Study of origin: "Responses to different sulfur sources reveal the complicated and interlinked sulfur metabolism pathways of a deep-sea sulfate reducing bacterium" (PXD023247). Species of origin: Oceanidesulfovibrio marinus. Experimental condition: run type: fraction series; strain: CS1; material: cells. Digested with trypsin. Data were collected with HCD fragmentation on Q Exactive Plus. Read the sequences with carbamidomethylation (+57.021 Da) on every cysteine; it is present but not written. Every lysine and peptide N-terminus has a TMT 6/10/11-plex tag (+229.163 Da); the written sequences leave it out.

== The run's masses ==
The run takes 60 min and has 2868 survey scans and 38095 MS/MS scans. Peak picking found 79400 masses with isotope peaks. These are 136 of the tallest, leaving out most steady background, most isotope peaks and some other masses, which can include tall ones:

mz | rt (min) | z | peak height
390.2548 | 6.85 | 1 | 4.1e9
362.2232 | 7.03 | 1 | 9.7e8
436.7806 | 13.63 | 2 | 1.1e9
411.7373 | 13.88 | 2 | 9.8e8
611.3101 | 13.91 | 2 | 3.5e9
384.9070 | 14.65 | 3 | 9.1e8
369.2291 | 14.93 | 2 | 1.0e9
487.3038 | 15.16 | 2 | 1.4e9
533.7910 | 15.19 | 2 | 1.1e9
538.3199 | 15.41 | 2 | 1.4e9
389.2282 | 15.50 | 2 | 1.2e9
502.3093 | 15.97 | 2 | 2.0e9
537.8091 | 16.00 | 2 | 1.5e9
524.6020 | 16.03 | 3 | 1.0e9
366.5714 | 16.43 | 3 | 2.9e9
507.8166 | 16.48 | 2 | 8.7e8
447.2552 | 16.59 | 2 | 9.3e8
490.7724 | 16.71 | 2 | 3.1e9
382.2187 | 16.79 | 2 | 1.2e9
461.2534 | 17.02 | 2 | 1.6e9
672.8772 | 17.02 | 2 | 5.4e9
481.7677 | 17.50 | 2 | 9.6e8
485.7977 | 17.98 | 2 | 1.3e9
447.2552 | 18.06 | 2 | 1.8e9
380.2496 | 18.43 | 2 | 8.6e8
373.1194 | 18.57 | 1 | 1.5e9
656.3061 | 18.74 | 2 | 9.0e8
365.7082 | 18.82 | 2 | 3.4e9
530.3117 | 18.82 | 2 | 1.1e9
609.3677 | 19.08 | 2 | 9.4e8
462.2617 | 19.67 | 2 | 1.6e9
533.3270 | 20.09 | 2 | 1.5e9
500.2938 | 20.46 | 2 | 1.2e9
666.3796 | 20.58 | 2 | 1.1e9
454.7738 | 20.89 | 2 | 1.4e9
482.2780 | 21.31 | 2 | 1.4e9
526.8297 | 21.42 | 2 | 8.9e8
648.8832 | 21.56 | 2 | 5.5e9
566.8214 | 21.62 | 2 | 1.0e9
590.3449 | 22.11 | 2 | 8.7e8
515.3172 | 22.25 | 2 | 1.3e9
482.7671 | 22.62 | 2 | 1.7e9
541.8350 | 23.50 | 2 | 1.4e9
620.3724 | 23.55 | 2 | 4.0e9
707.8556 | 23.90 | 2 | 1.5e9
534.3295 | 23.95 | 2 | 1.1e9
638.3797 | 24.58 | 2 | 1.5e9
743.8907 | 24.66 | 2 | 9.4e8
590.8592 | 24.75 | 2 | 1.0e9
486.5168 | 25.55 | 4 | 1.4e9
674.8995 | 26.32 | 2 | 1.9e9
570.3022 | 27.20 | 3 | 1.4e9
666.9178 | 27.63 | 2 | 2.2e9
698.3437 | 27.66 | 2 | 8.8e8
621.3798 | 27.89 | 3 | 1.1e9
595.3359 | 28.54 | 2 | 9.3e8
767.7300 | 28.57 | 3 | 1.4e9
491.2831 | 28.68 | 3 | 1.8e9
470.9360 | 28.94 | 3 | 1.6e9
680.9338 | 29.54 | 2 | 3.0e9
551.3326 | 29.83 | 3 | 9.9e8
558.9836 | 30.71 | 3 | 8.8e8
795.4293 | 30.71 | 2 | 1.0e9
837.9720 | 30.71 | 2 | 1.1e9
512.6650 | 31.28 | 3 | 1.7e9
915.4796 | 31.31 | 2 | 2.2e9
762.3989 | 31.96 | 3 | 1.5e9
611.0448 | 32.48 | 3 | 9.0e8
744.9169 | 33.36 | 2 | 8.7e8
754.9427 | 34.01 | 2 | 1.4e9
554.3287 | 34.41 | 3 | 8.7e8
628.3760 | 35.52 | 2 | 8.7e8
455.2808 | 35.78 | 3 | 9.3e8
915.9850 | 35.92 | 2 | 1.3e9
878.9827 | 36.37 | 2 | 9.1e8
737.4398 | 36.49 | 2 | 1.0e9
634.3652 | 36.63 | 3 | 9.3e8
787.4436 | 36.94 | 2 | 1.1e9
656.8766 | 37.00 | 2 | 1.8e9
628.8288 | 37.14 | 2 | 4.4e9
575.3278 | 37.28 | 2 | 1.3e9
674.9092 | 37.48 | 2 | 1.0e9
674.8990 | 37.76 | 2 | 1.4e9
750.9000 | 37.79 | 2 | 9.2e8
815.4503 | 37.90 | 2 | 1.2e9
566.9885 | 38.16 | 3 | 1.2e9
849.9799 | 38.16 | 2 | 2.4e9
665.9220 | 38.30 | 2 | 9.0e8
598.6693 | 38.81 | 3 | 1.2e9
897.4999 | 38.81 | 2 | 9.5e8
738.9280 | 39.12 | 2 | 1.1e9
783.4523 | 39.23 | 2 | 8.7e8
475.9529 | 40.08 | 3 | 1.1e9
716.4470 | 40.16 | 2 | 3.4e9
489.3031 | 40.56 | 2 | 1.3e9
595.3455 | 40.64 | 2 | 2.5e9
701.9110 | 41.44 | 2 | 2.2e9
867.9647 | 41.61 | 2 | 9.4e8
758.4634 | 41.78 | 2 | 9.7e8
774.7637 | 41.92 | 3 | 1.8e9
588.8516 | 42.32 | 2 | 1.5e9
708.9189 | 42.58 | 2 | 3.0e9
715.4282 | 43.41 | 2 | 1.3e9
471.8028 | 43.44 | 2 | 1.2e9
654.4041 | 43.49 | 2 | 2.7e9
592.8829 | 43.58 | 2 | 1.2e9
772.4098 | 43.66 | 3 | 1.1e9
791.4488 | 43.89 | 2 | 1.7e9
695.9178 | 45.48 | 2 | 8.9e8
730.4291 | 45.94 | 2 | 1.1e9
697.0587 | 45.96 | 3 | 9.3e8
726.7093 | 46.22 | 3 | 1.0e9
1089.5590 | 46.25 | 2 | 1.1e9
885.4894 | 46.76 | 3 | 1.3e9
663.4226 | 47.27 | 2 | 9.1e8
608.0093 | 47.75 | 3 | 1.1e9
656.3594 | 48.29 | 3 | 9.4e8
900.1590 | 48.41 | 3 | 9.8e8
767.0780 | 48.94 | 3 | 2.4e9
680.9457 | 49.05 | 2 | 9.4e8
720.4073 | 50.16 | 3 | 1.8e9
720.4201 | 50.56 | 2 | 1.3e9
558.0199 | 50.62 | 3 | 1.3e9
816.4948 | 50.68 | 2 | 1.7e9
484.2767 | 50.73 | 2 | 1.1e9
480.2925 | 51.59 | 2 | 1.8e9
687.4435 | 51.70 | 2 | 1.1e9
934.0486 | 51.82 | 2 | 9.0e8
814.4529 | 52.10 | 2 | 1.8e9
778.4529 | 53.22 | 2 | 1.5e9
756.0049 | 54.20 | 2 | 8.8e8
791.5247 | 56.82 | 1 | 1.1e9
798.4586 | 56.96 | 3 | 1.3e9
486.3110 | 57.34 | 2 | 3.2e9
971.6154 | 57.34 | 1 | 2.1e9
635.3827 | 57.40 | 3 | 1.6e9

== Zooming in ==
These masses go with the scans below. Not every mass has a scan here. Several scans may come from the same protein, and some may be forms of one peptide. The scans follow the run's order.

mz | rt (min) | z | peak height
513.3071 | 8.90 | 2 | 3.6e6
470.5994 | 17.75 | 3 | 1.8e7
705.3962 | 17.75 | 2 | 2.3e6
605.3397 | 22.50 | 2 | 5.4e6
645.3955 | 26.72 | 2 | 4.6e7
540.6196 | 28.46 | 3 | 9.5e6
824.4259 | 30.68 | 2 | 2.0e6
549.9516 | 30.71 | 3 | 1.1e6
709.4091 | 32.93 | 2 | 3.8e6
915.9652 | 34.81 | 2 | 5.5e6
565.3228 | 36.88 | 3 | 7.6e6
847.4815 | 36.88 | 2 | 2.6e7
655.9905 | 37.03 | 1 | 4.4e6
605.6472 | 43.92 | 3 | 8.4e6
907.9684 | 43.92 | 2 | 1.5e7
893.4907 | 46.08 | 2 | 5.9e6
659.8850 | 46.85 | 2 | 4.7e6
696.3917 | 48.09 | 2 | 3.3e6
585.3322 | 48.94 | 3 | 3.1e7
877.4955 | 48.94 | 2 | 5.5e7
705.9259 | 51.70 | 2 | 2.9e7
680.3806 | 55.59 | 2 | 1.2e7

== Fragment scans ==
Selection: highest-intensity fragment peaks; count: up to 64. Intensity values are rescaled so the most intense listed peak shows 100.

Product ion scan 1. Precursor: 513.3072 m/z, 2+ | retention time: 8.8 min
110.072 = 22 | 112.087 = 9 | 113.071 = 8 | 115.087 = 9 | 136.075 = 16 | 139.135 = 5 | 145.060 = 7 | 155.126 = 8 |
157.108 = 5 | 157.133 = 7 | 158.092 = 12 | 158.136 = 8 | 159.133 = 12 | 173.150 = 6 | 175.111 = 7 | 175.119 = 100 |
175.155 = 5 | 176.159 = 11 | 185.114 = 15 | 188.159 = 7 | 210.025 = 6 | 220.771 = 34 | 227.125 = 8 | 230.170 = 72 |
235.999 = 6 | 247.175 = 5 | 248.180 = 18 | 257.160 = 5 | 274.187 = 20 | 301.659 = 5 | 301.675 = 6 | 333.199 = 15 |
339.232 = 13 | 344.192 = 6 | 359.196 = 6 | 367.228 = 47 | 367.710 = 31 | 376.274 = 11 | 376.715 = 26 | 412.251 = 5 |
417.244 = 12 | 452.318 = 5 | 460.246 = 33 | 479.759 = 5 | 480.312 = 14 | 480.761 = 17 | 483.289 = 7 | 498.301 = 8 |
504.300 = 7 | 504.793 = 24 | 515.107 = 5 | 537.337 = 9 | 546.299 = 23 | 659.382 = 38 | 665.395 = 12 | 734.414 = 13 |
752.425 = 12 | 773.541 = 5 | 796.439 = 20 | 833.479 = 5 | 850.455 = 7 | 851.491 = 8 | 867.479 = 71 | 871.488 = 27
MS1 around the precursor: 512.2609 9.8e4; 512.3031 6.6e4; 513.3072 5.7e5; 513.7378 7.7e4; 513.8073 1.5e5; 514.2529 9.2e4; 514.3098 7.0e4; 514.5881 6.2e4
Best hit: HIGQSVR, very strong
Peak annotations: 110.07 imm. H, 112.09 imm. R-NH3, 157.11 y1-H2O, 158.09 y1-NH3, 175.12 y1, 230.17 cleaved tag, 257.16 y2-NH3, 274.19 y2, 333.20 b4 2+, 339.23 a1, 344.19 y3-NH3, 367.23 b1, 367.71 b5-H2O 2+, 376.72 b5 2+, 417.24 b6-H2O 2+, 452.32 a2, 480.31 b2, 504.30 prec-H2O 2+, 504.79 prec-NH3 2+, 537.34 b3, 546.30 y5, 659.38 y6, 665.40 b4, 734.41 b5-H2O, 752.43 b5, 833.48 b6-H2O, 851.49 b6

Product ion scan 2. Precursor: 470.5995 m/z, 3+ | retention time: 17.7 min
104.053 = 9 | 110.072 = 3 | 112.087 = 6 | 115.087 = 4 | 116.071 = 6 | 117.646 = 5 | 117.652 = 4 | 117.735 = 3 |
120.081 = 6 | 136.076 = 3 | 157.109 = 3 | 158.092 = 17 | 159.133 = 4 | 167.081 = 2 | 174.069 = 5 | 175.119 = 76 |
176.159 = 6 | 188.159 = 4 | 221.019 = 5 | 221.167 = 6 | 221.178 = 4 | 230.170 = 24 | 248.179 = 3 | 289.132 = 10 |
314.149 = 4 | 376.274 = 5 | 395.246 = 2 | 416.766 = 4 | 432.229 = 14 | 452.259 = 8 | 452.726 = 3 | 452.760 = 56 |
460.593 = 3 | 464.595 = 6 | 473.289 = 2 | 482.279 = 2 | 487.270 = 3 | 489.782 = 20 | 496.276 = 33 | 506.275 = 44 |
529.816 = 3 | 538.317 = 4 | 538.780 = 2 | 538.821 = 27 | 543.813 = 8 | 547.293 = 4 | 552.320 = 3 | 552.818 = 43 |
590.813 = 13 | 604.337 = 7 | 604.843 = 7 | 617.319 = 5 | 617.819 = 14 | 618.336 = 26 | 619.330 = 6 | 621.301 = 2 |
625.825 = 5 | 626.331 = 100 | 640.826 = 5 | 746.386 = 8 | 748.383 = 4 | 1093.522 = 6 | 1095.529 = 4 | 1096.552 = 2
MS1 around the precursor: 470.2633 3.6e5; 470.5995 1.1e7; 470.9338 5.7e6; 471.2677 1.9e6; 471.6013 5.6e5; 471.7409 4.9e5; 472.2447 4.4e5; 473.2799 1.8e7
Best hit: SDKDSLMR, very strong
Peak annotations: 104.05 imm. M, 112.09 imm. R-NH3, 157.11 y1-H2O, 158.09 y1-NH3, 175.12 y1, 230.17 cleaved tag, 289.13 y2-NH3, 395.25 b3 2+, 432.23 b2, 452.76 b4 2+, 464.60 prec-H2O 3+, 473.29 DK internal, 487.27 b5-H2O 2+, 489.78 y6 2+, 496.28 b5 2+, 506.28 y4, 538.78 y7-NH3 2+, 543.81 b6-H2O 2+, 547.29 y7 2+, 552.82 b6 2+, 618.34 b7 2+, 621.30 y5

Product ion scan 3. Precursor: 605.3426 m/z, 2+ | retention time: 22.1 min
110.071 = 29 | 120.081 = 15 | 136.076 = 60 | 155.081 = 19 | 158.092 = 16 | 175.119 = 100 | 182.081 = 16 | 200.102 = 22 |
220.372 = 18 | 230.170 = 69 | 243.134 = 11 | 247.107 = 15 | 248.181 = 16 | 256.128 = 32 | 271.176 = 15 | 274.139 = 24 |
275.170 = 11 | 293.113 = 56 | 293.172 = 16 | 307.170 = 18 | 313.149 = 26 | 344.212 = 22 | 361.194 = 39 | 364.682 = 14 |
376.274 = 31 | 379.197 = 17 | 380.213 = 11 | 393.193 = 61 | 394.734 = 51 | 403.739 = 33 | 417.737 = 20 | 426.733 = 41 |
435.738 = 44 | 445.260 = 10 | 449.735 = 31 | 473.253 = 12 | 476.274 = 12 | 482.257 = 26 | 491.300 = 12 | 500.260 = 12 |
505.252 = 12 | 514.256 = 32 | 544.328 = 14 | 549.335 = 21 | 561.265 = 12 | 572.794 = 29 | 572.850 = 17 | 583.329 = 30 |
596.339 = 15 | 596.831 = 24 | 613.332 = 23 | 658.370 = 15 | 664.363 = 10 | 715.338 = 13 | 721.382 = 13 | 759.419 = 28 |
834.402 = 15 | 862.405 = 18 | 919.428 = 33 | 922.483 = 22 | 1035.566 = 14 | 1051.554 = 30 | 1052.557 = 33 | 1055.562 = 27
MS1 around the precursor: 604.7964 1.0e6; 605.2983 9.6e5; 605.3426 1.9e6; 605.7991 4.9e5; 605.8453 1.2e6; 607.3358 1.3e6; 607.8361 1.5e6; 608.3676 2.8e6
Best hit: NTVNTYLR, very strong
Peak annotations: 136.08 imm. Y, 158.09 y1-NH3, 175.12 y1, 230.17 cleaved tag, 271.18 y2-NH3, 344.21 b1, 445.26 b2, 544.33 b3, 596.34 prec-H2O 2+, 596.83 prec-NH3 2+, 658.37 b4, 759.42 b5, 922.48 b6, 1035.57 b7

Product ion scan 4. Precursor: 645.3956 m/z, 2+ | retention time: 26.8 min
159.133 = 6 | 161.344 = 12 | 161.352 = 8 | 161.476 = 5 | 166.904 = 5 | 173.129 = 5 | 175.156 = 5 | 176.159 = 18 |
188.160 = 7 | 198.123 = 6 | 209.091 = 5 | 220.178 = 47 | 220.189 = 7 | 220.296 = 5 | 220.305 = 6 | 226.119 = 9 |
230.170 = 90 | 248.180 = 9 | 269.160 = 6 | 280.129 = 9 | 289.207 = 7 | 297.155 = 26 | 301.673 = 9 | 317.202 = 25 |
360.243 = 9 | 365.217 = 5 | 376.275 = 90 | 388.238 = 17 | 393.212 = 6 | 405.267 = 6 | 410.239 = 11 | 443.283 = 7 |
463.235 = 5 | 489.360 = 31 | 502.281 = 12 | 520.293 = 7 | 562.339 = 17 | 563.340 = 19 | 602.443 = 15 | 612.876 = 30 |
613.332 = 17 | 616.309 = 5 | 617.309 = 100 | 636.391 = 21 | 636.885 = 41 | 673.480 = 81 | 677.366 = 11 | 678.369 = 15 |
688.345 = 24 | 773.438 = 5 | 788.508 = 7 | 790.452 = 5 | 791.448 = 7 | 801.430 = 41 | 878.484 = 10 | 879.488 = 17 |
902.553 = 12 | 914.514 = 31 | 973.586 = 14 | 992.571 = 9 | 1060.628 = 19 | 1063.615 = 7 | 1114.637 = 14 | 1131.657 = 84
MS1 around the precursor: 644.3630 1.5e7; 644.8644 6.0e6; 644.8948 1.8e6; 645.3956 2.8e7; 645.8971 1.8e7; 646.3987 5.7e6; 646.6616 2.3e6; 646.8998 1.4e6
Best hit: SANDALIK, very strong
Peak annotations: 230.17 cleaved tag, 289.21 a1, 317.20 b1, 360.24 a2, 376.28 y1, 388.24 b2, 489.36 y2, 502.28 b3, 602.44 y3, 617.31 b4, 636.39 prec-H2O 2+, 636.89 prec-NH3 2+, 673.48 y4, 688.35 b5, 773.44 a6, 788.51 y5, 801.43 b6, 902.55 y6, 914.51 b7, 973.59 y7

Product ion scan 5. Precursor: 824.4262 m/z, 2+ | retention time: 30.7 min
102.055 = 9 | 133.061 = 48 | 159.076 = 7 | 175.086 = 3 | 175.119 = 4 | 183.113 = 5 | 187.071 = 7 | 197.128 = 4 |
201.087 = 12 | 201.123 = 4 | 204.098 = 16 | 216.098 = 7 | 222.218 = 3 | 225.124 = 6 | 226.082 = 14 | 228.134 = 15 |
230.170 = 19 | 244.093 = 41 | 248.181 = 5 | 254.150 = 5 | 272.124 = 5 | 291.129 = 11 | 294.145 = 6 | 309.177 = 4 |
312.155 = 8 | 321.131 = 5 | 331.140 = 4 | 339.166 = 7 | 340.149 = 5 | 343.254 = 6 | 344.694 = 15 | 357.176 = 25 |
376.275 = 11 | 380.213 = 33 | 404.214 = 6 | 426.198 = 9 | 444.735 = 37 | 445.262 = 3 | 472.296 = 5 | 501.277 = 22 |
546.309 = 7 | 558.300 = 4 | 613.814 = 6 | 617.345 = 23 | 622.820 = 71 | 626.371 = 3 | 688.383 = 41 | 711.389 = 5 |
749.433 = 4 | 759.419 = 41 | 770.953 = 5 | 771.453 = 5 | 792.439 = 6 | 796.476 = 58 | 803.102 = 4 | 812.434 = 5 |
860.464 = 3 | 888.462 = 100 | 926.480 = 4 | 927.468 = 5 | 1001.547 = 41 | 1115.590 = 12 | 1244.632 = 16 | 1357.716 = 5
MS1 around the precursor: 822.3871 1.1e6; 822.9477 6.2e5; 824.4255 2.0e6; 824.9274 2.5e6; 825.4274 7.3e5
Best hit: SQTAAAEINELSAN, very strong
Peak annotations: 102.06 imm. E, 133.06 y1, 159.08 SA internal, 183.11 LS-H2O internal, 187.07 y2-NH3, 201.09 AE internal, 201.12 LS internal, 204.10 y2, 216.10 NE-CO internal, 226.08 NE-H2O internal, 228.13 IN internal, 230.17 cleaved tag, 244.09 NE internal, 272.12 AAE internal, 291.13 y3, 339.17 EIN-H2O internal, 357.18 EIN internal, 404.21 y4, 445.26 b2, 546.31 b3, 617.35 b4, 688.38 b5, 759.42 b6, 860.46 a7, 888.46 b7, 1001.55 b8, 1115.59 b9, 1244.63 b10, 1357.72 b11

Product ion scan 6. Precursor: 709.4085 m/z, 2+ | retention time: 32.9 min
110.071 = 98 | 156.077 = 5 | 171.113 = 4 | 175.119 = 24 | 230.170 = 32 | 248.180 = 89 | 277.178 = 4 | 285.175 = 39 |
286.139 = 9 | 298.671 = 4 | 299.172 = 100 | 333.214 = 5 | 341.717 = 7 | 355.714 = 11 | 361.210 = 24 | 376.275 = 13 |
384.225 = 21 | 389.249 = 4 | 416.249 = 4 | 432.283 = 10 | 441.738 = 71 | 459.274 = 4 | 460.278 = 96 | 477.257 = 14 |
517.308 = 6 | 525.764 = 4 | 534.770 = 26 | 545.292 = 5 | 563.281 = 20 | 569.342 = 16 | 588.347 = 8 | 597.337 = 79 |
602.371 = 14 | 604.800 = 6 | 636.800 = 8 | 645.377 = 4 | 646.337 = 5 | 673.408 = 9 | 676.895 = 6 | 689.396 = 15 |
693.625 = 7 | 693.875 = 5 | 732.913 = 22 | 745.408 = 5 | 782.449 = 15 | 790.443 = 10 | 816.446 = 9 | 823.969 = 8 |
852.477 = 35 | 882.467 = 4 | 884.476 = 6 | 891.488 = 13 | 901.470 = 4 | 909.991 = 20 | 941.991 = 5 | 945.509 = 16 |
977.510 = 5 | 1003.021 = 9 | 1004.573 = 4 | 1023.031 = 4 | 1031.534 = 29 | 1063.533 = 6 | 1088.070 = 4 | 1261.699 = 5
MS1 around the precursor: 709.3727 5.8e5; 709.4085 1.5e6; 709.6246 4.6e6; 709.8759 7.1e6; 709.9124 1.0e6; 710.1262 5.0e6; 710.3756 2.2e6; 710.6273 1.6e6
Best hit: WETVAPEK, strong
Peak annotations: 230.17 cleaved tag, 376.28 y1, 416.25 b1, 545.29 b2, 602.37 y3, 646.34 b3, 673.41 y4, 745.41 b4, 816.45 b5

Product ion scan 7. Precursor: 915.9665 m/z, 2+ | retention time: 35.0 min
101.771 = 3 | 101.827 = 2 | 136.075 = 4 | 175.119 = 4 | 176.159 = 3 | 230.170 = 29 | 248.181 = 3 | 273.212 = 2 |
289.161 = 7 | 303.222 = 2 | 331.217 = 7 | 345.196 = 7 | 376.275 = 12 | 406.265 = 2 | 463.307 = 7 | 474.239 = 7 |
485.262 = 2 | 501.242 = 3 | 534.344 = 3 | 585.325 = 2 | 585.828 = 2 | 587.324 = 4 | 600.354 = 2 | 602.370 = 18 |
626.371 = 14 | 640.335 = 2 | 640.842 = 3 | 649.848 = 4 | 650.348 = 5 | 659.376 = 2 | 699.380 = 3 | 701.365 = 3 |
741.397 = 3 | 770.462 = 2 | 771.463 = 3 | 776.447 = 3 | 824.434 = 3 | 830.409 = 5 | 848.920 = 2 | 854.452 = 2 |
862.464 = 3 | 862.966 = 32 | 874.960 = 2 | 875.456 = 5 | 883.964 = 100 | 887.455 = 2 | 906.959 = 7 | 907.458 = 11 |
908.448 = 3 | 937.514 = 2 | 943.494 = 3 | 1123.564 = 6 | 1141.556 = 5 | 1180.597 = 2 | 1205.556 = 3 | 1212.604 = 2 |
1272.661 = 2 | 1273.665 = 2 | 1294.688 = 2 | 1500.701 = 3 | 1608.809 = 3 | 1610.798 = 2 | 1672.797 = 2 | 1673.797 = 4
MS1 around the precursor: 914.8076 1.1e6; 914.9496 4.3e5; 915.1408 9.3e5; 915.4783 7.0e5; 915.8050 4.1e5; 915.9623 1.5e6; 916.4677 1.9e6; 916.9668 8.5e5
Best hit: DELNELM[Oxidation]DYSK, very strong
Peak annotations: 136.08 imm. Y, 230.17 cleaved tag, 345.20 b1, 376.28 y1, 463.31 y2, 474.24 b2, 587.32 b3, 626.37 y3, 701.37 b4, 741.40 y4, 824.43 y5-CH4SO, 830.41 b5, 883.96 prec-CH4SO 2+, 906.96 prec-H2O 2+, 907.46 prec-NH3 2+, 937.51 y6-CH4SO, 943.49 b6, 1141.56 b8-CH4SO, 1180.60 y8-CH4SO, 1205.56 b8

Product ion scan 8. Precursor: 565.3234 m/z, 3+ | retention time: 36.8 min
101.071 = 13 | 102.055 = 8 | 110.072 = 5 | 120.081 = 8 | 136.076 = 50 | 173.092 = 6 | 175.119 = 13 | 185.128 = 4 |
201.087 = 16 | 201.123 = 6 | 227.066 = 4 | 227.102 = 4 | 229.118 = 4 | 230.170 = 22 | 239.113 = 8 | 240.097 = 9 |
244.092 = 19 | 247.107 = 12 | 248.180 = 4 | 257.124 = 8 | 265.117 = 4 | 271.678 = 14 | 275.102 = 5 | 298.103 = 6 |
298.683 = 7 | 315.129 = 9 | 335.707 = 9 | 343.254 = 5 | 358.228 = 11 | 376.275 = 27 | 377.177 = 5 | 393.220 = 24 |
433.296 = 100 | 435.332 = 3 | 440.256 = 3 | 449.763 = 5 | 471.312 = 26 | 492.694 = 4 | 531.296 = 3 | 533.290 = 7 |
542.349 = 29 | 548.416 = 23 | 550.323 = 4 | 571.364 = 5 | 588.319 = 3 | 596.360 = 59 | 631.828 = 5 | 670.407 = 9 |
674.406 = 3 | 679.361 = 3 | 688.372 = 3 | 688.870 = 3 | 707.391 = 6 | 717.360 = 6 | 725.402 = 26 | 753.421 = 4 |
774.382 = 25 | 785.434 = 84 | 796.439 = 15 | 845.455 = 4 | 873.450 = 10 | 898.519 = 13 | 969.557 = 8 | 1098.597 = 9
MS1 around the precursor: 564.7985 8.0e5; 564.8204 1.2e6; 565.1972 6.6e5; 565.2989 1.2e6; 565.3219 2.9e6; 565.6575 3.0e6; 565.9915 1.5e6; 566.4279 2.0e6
Best hit: QIAQDLAEYGK, very strong
Peak annotations: 101.07 imm. Q, 102.06 imm. E, 136.08 imm. Y, 173.09 AE-CO internal, 185.13 IA internal, 201.09 AE internal, 201.12 DL-CO internal, 229.12 DL internal, 230.17 cleaved tag, 244.09 QD internal, 298.68 y3 2+, 315.13 AQD internal, 358.23 b1, 376.28 y1, 433.30 y2, 471.31 b2, 542.35 b3, 596.36 y3, 670.41 b4, 707.39 y4-H2O, 725.40 y4, 785.43 b5, 796.44 y5, 898.52 b6, 969.56 b7, 1098.60 b8

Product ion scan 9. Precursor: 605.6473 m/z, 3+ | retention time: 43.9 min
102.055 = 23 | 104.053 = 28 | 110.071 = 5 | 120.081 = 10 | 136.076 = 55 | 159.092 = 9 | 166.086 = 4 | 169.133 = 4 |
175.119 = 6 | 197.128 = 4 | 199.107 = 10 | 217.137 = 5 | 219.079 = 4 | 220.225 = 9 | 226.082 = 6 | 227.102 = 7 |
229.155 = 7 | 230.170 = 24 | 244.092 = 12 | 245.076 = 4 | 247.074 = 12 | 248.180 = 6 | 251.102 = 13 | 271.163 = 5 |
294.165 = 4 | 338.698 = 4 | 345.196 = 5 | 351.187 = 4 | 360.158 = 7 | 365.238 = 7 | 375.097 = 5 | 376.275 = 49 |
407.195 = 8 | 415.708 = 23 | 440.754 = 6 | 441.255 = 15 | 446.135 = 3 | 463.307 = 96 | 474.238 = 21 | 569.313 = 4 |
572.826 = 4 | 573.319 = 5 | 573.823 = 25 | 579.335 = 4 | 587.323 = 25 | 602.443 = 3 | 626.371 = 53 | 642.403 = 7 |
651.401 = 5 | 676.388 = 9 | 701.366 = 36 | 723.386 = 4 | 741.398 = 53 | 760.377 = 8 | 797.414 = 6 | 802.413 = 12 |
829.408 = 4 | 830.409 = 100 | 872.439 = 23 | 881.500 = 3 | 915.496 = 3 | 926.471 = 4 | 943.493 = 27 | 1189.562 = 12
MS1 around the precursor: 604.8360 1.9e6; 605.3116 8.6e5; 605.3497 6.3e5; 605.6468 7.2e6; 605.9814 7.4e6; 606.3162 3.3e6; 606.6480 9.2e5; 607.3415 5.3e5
Against scan 7, the neutral mass is about 16.00 Da lighter. The peaks in common include that scan's b3, b4, b5, b6, y1, y2, y3 and y4. Shifted by that mass: that scan's b8 to 1189.56.
Best hit: DELNELMDYSK, very strong
Peak annotations: 102.06 imm. E, 104.05 imm. M, 136.08 imm. Y, 219.08 MD-CO internal, 226.08 NE-H2O internal, 230.17 cleaved tag, 244.09 NE internal, 247.07 MD internal, 251.10 YS internal, 345.20 b1, 360.16 LMD internal, 376.28 y1, 463.31 y2, 474.24 b2, 569.31 b3-H2O, 587.32 b3, 626.37 y3, 701.37 b4, 723.39 y4-H2O, 741.40 y4, 802.41 a5, 830.41 b5, 872.44 y5, 915.50 a6, 926.47 b6-NH3, 943.49 b6, 1189.56 b8

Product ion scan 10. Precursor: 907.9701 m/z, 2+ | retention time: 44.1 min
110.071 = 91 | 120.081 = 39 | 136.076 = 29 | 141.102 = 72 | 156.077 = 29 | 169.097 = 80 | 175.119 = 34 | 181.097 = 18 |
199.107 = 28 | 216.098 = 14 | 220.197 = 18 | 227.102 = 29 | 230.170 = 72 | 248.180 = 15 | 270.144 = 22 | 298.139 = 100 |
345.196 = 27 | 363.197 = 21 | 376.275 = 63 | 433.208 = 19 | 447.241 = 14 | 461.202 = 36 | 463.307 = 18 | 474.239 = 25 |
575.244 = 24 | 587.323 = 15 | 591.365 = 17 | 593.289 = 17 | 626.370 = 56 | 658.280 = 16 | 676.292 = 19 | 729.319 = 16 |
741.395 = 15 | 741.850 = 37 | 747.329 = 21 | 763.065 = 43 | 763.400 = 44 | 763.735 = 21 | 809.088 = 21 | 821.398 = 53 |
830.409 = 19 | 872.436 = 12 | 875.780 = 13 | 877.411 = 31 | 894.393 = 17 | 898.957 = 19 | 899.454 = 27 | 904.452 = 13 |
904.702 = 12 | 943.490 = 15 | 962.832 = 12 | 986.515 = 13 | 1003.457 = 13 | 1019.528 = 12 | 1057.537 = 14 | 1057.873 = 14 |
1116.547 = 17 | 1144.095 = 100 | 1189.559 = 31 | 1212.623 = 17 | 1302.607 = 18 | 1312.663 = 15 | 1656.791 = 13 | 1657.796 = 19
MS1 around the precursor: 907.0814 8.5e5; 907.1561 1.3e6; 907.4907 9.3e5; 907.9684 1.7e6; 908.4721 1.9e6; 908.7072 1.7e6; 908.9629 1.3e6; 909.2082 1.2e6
The same neutral mass as scan 9, in a different charge state and at about the same time. Shared peaks include scan 9's b5, b6, b8, y1, y2, y3, y4 and y5.
Best hit: DELNELMDYSK, very strong
Peak annotations: 136.08 imm. Y, 230.17 cleaved tag, 345.20 b1, 376.28 y1, 463.31 y2, 474.24 b2, 587.32 b3, 626.37 y3, 741.40 y4, 830.41 b5, 872.44 y5, 898.96 prec-H2O 2+, 899.45 prec-NH3 2+, 943.49 b6, 1189.56 b8

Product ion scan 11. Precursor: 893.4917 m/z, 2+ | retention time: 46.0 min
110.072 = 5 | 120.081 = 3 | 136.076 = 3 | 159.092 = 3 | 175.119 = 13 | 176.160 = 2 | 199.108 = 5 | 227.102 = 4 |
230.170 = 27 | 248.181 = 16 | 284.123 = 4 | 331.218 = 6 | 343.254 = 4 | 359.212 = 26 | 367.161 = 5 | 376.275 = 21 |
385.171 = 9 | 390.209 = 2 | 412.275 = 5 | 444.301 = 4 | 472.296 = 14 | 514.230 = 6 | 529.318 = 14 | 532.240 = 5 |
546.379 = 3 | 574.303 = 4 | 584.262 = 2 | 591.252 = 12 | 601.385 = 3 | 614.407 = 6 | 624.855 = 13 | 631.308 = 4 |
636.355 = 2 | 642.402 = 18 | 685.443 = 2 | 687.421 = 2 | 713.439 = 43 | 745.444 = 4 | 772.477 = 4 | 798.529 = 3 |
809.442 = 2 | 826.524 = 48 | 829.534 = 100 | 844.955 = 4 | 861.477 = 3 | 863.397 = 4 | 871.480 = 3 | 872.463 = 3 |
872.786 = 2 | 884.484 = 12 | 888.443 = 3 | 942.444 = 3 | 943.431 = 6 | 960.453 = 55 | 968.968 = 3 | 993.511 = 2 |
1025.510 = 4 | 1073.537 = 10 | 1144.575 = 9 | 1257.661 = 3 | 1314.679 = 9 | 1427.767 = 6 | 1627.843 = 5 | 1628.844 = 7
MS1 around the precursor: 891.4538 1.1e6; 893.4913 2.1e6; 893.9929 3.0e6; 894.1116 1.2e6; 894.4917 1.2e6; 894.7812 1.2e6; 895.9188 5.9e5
Best hit: ELGLALPPTGW[Dioxidation]GSAR, strong
Peak annotations: 159.09 imm. W, 175.12 y1, 199.11 PT internal, 230.17 cleaved tag, 331.22 a1, 359.21 b1, 390.21 y4, 444.30 a2, 472.30 b2, 529.32 b3, 591.25 y5-NH3, 614.41 a4, 642.40 b4, 685.44 a5, 713.44 b5, 798.53 a6, 826.52 b6, 863.40 y8, 884.48 prec-H2O 2+, 942.44 y9-H2O, 943.43 y9-NH3, 960.45 y9, 1073.54 y10, 1144.58 y11, 1257.66 y12, 1314.68 y13, 1427.77 y14

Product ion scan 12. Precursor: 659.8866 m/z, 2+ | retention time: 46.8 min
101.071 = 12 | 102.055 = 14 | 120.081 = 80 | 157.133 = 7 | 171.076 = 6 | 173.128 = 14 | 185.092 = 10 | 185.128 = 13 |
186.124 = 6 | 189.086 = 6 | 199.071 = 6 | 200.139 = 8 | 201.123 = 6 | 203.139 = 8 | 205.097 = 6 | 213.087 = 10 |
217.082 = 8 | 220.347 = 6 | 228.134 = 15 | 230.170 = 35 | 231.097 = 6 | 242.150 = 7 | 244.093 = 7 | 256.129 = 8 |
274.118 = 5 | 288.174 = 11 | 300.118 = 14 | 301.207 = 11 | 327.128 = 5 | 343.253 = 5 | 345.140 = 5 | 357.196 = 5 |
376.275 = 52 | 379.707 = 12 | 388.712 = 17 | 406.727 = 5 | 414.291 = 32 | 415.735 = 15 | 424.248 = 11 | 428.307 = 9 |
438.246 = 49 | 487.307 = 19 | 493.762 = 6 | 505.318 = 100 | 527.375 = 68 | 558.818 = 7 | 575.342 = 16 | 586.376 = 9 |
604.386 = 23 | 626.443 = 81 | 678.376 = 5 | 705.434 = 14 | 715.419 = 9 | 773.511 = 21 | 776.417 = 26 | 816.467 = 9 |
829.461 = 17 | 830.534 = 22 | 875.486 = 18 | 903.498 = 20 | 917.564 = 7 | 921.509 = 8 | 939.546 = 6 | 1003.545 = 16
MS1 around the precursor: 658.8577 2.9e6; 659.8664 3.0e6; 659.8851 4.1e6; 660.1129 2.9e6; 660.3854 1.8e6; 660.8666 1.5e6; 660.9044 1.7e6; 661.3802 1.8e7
Best hit: VVM[Oxidation]SNVQLAL, strong
Peak annotations: 101.07 imm. Q, 185.13 y2-H2O, 203.14 y2, 230.17 cleaved tag, 428.31 b2, 575.34 b3, 776.42 b5, 875.49 b6, 939.55 b7-CH4SO, 1003.55 b7

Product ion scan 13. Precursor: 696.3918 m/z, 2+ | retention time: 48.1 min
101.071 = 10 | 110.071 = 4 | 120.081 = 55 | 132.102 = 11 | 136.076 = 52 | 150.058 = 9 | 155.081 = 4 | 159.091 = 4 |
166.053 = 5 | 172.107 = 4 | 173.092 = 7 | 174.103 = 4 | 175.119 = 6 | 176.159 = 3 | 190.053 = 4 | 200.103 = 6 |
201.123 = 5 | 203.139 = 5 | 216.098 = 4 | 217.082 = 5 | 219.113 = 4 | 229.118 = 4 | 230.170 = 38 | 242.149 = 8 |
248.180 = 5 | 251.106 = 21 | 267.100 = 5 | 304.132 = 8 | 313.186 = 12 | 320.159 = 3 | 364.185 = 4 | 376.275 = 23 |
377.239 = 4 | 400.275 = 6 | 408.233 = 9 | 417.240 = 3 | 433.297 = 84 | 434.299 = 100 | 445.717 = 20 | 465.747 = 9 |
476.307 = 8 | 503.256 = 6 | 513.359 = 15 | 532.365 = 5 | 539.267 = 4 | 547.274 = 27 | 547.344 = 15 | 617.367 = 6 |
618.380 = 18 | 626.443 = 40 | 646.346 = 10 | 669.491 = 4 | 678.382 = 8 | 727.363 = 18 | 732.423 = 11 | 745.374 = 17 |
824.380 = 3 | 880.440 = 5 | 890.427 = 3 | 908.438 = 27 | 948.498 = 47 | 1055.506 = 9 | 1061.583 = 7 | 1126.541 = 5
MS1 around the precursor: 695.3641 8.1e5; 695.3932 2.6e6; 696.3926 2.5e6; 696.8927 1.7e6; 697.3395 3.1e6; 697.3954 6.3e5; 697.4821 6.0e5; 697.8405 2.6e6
Best hit: FVAANTDIQAL, very strong
Peak annotations: 101.07 imm. Q, 120.08 imm. F, 132.10 y1, 203.14 y2, 230.17 cleaved tag, 242.15 VAA internal, 313.19 y3-H2O, 377.24 b1, 476.31 b2, 547.34 b3, 618.38 b4, 732.42 b5, 948.50 b7, 1061.58 b8

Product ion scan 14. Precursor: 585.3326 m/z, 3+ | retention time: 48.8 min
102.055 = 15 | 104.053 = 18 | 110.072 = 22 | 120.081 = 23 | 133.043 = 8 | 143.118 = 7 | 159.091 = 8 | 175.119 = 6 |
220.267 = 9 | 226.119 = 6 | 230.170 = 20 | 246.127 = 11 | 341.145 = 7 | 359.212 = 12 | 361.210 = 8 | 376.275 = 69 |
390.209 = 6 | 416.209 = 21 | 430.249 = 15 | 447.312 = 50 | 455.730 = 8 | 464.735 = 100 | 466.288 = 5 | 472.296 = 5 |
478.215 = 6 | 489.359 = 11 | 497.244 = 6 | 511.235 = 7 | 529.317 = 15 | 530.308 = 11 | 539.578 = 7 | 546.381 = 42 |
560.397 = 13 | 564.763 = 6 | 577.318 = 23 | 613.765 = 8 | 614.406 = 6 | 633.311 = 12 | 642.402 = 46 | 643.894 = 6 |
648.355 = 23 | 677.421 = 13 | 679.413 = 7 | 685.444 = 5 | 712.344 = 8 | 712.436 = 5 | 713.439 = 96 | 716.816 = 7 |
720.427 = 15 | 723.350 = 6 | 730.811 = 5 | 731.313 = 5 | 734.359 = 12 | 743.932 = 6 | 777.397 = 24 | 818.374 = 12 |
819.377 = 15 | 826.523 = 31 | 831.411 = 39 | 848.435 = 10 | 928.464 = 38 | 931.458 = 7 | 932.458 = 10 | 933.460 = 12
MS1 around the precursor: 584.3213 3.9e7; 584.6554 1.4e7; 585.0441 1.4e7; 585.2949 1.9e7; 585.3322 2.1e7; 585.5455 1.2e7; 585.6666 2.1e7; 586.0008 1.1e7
Compared with scan 11, the neutral mass is about 31.99 Da lighter. Recurring here: scan 11's b1, b2, b3, b4, b5, b6, y1 and y4. Shifted by that mass: scan 11's y8 to 831.41, y9 to 928.46.
Best hit: ELGLALPPTGWGSAR, very strong
Peak annotations: 102.06 imm. E, 159.09 imm. W, 175.12 y1, 230.17 cleaved tag, 359.21 b1, 390.21 y4, 416.21 y8 2+, 455.73 y9-H2O 2+, 464.74 y9 2+, 472.30 b2, 529.32 b3, 614.41 a4, 633.31 y6, 642.40 b4, 685.44 a5, 713.44 b5, 734.36 y7, 826.52 b6, 831.41 y8, 928.46 y9
Apparently also in the isolation window: MPGMDGLVCIAK, 3+, precursor 583.99. Ions: 376.28 y1, 447.31 y2, 560.40 y3, 720.43 y4, 818.37 b6, 931.46 b7

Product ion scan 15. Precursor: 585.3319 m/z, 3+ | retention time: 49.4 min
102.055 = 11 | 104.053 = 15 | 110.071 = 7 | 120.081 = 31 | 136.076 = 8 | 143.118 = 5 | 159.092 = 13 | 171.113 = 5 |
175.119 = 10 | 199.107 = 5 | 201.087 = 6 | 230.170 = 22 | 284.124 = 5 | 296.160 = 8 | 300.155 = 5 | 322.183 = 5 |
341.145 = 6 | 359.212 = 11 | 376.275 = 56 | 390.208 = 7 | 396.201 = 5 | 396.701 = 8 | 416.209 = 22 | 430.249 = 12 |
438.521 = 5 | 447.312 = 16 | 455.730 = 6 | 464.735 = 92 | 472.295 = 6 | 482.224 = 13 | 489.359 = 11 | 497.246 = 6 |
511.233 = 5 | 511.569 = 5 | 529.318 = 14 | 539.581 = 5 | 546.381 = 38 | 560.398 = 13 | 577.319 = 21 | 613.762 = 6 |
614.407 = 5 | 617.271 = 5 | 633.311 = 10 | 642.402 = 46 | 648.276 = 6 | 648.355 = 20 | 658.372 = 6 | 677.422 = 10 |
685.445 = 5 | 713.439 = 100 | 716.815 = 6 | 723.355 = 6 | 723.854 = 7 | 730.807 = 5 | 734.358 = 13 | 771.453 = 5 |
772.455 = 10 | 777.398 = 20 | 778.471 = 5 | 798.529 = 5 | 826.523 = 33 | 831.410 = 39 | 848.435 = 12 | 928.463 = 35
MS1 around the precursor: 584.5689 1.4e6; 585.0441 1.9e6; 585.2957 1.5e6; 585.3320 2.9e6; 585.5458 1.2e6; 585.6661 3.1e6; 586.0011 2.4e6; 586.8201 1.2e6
Same precursor as scan 14. Recurring here: scan 14's y1, y4, y6, y7, y8, y8 2+, y9 and y9 2+.
Best hit: ELGLALPPTGWGSAR, very strong
Peak annotations: 102.06 imm. E, 143.12 LG-CO internal, 159.09 imm. W, 171.11 LG internal, 175.12 y1, 199.11 PT internal, 230.17 cleaved tag, 296.16 PPT internal, 359.21 b1, 390.21 y4, 416.21 y8 2+, 455.73 y9-H2O 2+, 464.74 y9 2+, 472.30 b2, 529.32 b3, 614.41 a4, 633.31 y6, 642.40 b4, 685.45 a5, 713.44 b5, 734.36 y7, 798.53 a6, 826.52 b6, 831.41 y8, 928.46 y9

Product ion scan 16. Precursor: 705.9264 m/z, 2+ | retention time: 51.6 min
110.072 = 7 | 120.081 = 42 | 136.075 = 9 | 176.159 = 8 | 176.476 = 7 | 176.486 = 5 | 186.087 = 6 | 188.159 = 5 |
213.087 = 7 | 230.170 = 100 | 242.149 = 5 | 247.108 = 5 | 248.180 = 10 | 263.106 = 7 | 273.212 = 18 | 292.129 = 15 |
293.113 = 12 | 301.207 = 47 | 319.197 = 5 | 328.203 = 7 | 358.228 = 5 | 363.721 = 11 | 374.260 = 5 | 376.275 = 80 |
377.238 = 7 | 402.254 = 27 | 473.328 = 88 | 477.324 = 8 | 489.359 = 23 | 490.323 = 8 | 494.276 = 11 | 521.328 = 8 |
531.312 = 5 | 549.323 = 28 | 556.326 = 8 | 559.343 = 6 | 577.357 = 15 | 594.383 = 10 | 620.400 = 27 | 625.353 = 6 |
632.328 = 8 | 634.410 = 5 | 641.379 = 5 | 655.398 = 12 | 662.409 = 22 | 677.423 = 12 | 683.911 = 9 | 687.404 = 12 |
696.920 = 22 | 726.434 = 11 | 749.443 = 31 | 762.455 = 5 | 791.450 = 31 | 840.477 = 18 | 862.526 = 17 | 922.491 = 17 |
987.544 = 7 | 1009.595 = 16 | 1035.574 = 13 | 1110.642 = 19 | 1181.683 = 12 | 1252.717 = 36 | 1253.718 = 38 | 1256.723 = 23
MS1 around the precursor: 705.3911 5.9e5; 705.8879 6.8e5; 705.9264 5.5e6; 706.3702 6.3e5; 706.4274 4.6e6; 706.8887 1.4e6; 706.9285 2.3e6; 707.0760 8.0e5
Best hit: ATFIEMLK, very strong
Peak annotations: 120.08 imm. F, 230.17 cleaved tag, 273.21 a1, 301.21 b1, 374.26 a2, 376.28 y1, 402.25 b2, 489.36 y2, 521.33 a3, 531.31 b3-H2O, 549.32 b3, 620.40 y3, 634.41 a4, 662.41 b4, 696.92 prec-H2O 2+, 749.44 y4, 791.45 b5, 862.53 y5, 922.49 b6, 1009.60 y6, 1035.57 b7, 1110.64 y7

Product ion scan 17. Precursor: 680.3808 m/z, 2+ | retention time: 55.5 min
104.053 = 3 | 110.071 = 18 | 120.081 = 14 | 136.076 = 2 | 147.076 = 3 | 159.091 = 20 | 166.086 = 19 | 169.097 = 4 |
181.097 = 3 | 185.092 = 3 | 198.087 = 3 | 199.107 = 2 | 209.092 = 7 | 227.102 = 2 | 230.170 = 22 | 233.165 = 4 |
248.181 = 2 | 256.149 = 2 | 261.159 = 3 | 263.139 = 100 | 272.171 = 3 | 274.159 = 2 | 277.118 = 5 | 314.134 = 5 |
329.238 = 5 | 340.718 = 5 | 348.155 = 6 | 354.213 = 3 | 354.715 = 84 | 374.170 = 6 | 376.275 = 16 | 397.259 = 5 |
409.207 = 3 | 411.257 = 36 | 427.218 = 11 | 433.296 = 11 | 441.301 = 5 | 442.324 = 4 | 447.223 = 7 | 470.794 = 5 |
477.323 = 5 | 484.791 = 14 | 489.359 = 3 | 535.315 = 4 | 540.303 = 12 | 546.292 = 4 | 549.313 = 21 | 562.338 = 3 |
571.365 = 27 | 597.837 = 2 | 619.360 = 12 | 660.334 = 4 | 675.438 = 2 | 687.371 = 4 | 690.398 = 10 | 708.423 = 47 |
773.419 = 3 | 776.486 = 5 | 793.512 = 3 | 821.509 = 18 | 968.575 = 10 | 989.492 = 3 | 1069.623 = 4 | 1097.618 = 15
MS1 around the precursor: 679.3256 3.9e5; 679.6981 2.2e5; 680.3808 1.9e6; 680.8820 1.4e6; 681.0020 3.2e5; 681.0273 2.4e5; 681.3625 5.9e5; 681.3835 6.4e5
Best hit: VLEHIFEPF, very strong
Peak annotations: 110.07 imm. H, 120.08 imm. F, 166.09 y1, 199.11 EP-CO internal, 209.09 EP-H2O internal, 227.10 EP internal, 230.17 cleaved tag, 233.17 IF-CO internal, 261.16 IF internal, 263.14 y2, 277.12 FE internal, 329.24 b1, 354.72 b4 2+, 374.17 y3-H2O, 411.26 b5 2+, 442.32 b2, 484.79 b6 2+, 540.30 b7-H2O 2+, 549.31 b7 2+, 571.37 b3, 597.84 b8 2+, 708.42 b4, 793.51 a5, 821.51 b5, 968.58 b6, 1069.62 a7, 1097.62 b7

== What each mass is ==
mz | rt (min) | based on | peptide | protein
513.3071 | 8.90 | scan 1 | HIGQSVR | Adenylosuccinate lyase (A0A6P1ZM09)
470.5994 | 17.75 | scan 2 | SDKDSLMR | Methyl-accepting chemotaxis protein (A0ABX6NH34)
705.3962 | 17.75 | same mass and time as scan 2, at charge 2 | SDKDSLMR | Methyl-accepting chemotaxis protein (A0ABX6NH34)
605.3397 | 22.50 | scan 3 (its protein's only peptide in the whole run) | NTVNTYLR | HTH luxR-type domain-containing protein (A0A6P1ZGA6) (rests on one peptide)
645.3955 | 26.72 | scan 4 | SANDALIK | Methyl-accepting chemotaxis protein (A0ABX6NH34)
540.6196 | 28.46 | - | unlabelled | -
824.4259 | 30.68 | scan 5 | SQTAAAEINELSAN | Methyl-accepting chemotaxis protein (A0ABX6NH34)
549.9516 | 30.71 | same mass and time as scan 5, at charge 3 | SQTAAAEINELSAN | Methyl-accepting chemotaxis protein (A0ABX6NH34)
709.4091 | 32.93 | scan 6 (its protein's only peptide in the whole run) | WETVAPEK | Outer membrane lipoprotein carrier protein LolA (A0ABX6NCY0) (rests on one peptide)
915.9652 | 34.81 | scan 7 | DELNELM[Oxidation]DYSK | Adenylosuccinate lyase (A0A6P1ZM09)
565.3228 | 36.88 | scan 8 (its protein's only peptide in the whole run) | QIAQDLAEYGK | Uncharacterized protein (A0A6P1ZCQ9) (rests on one peptide)
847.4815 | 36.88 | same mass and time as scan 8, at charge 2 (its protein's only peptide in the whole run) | QIAQDLAEYGK | Uncharacterized protein (A0A6P1ZCQ9) (rests on one peptide)
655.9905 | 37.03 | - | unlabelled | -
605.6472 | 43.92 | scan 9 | DELNELMDYSK | Adenylosuccinate lyase (A0A6P1ZM09)
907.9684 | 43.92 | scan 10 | DELNELMDYSK | Adenylosuccinate lyase (A0A6P1ZM09)
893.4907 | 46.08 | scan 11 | ELGLALPPTGW[Dioxidation]GSAR | Adenylosuccinate lyase (A0A6P1ZM09)
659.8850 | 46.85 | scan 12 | VVM[Oxidation]SNVQLAL | Adenylosuccinate lyase (A0A6P1ZM09)
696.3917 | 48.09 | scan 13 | FVAANTDIQAL | ftsZ
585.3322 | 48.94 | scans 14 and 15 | ELGLALPPTGWGSAR | Adenylosuccinate lyase (A0A6P1ZM09)
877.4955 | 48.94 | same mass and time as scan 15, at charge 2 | ELGLALPPTGWGSAR | Adenylosuccinate lyase (A0A6P1ZM09)
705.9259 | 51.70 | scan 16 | ATFIEMLK | ftsZ
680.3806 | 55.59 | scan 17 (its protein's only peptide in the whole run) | VLEHIFEPF | histidine kinase (A0A6P1ZEA3) (rests on one peptide)

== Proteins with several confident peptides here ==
- Scans 1, 7, 9, 10, 11, 12, 14 and 15: 4 peptides of Adenylosuccinate lyase (DQK91_02565, A0A6P1ZM09). These scans cover residues 217-231, 298-307 and 421-438 of its 460 residues.
- Scans 2, 4 and 5: 3 peptides of Methyl-accepting chemotaxis protein (E8L03_11560, A0ABX6NH34). These scans cover residues 453-460, 492-499 and 648-661 of its 803 residues.
- Scans 13 and 16: 2 peptides of Cell division protein FtsZ (ftsZ, A0A6P1ZMH0). These scans cover residues 40-50 and 177-184 of its 434 residues.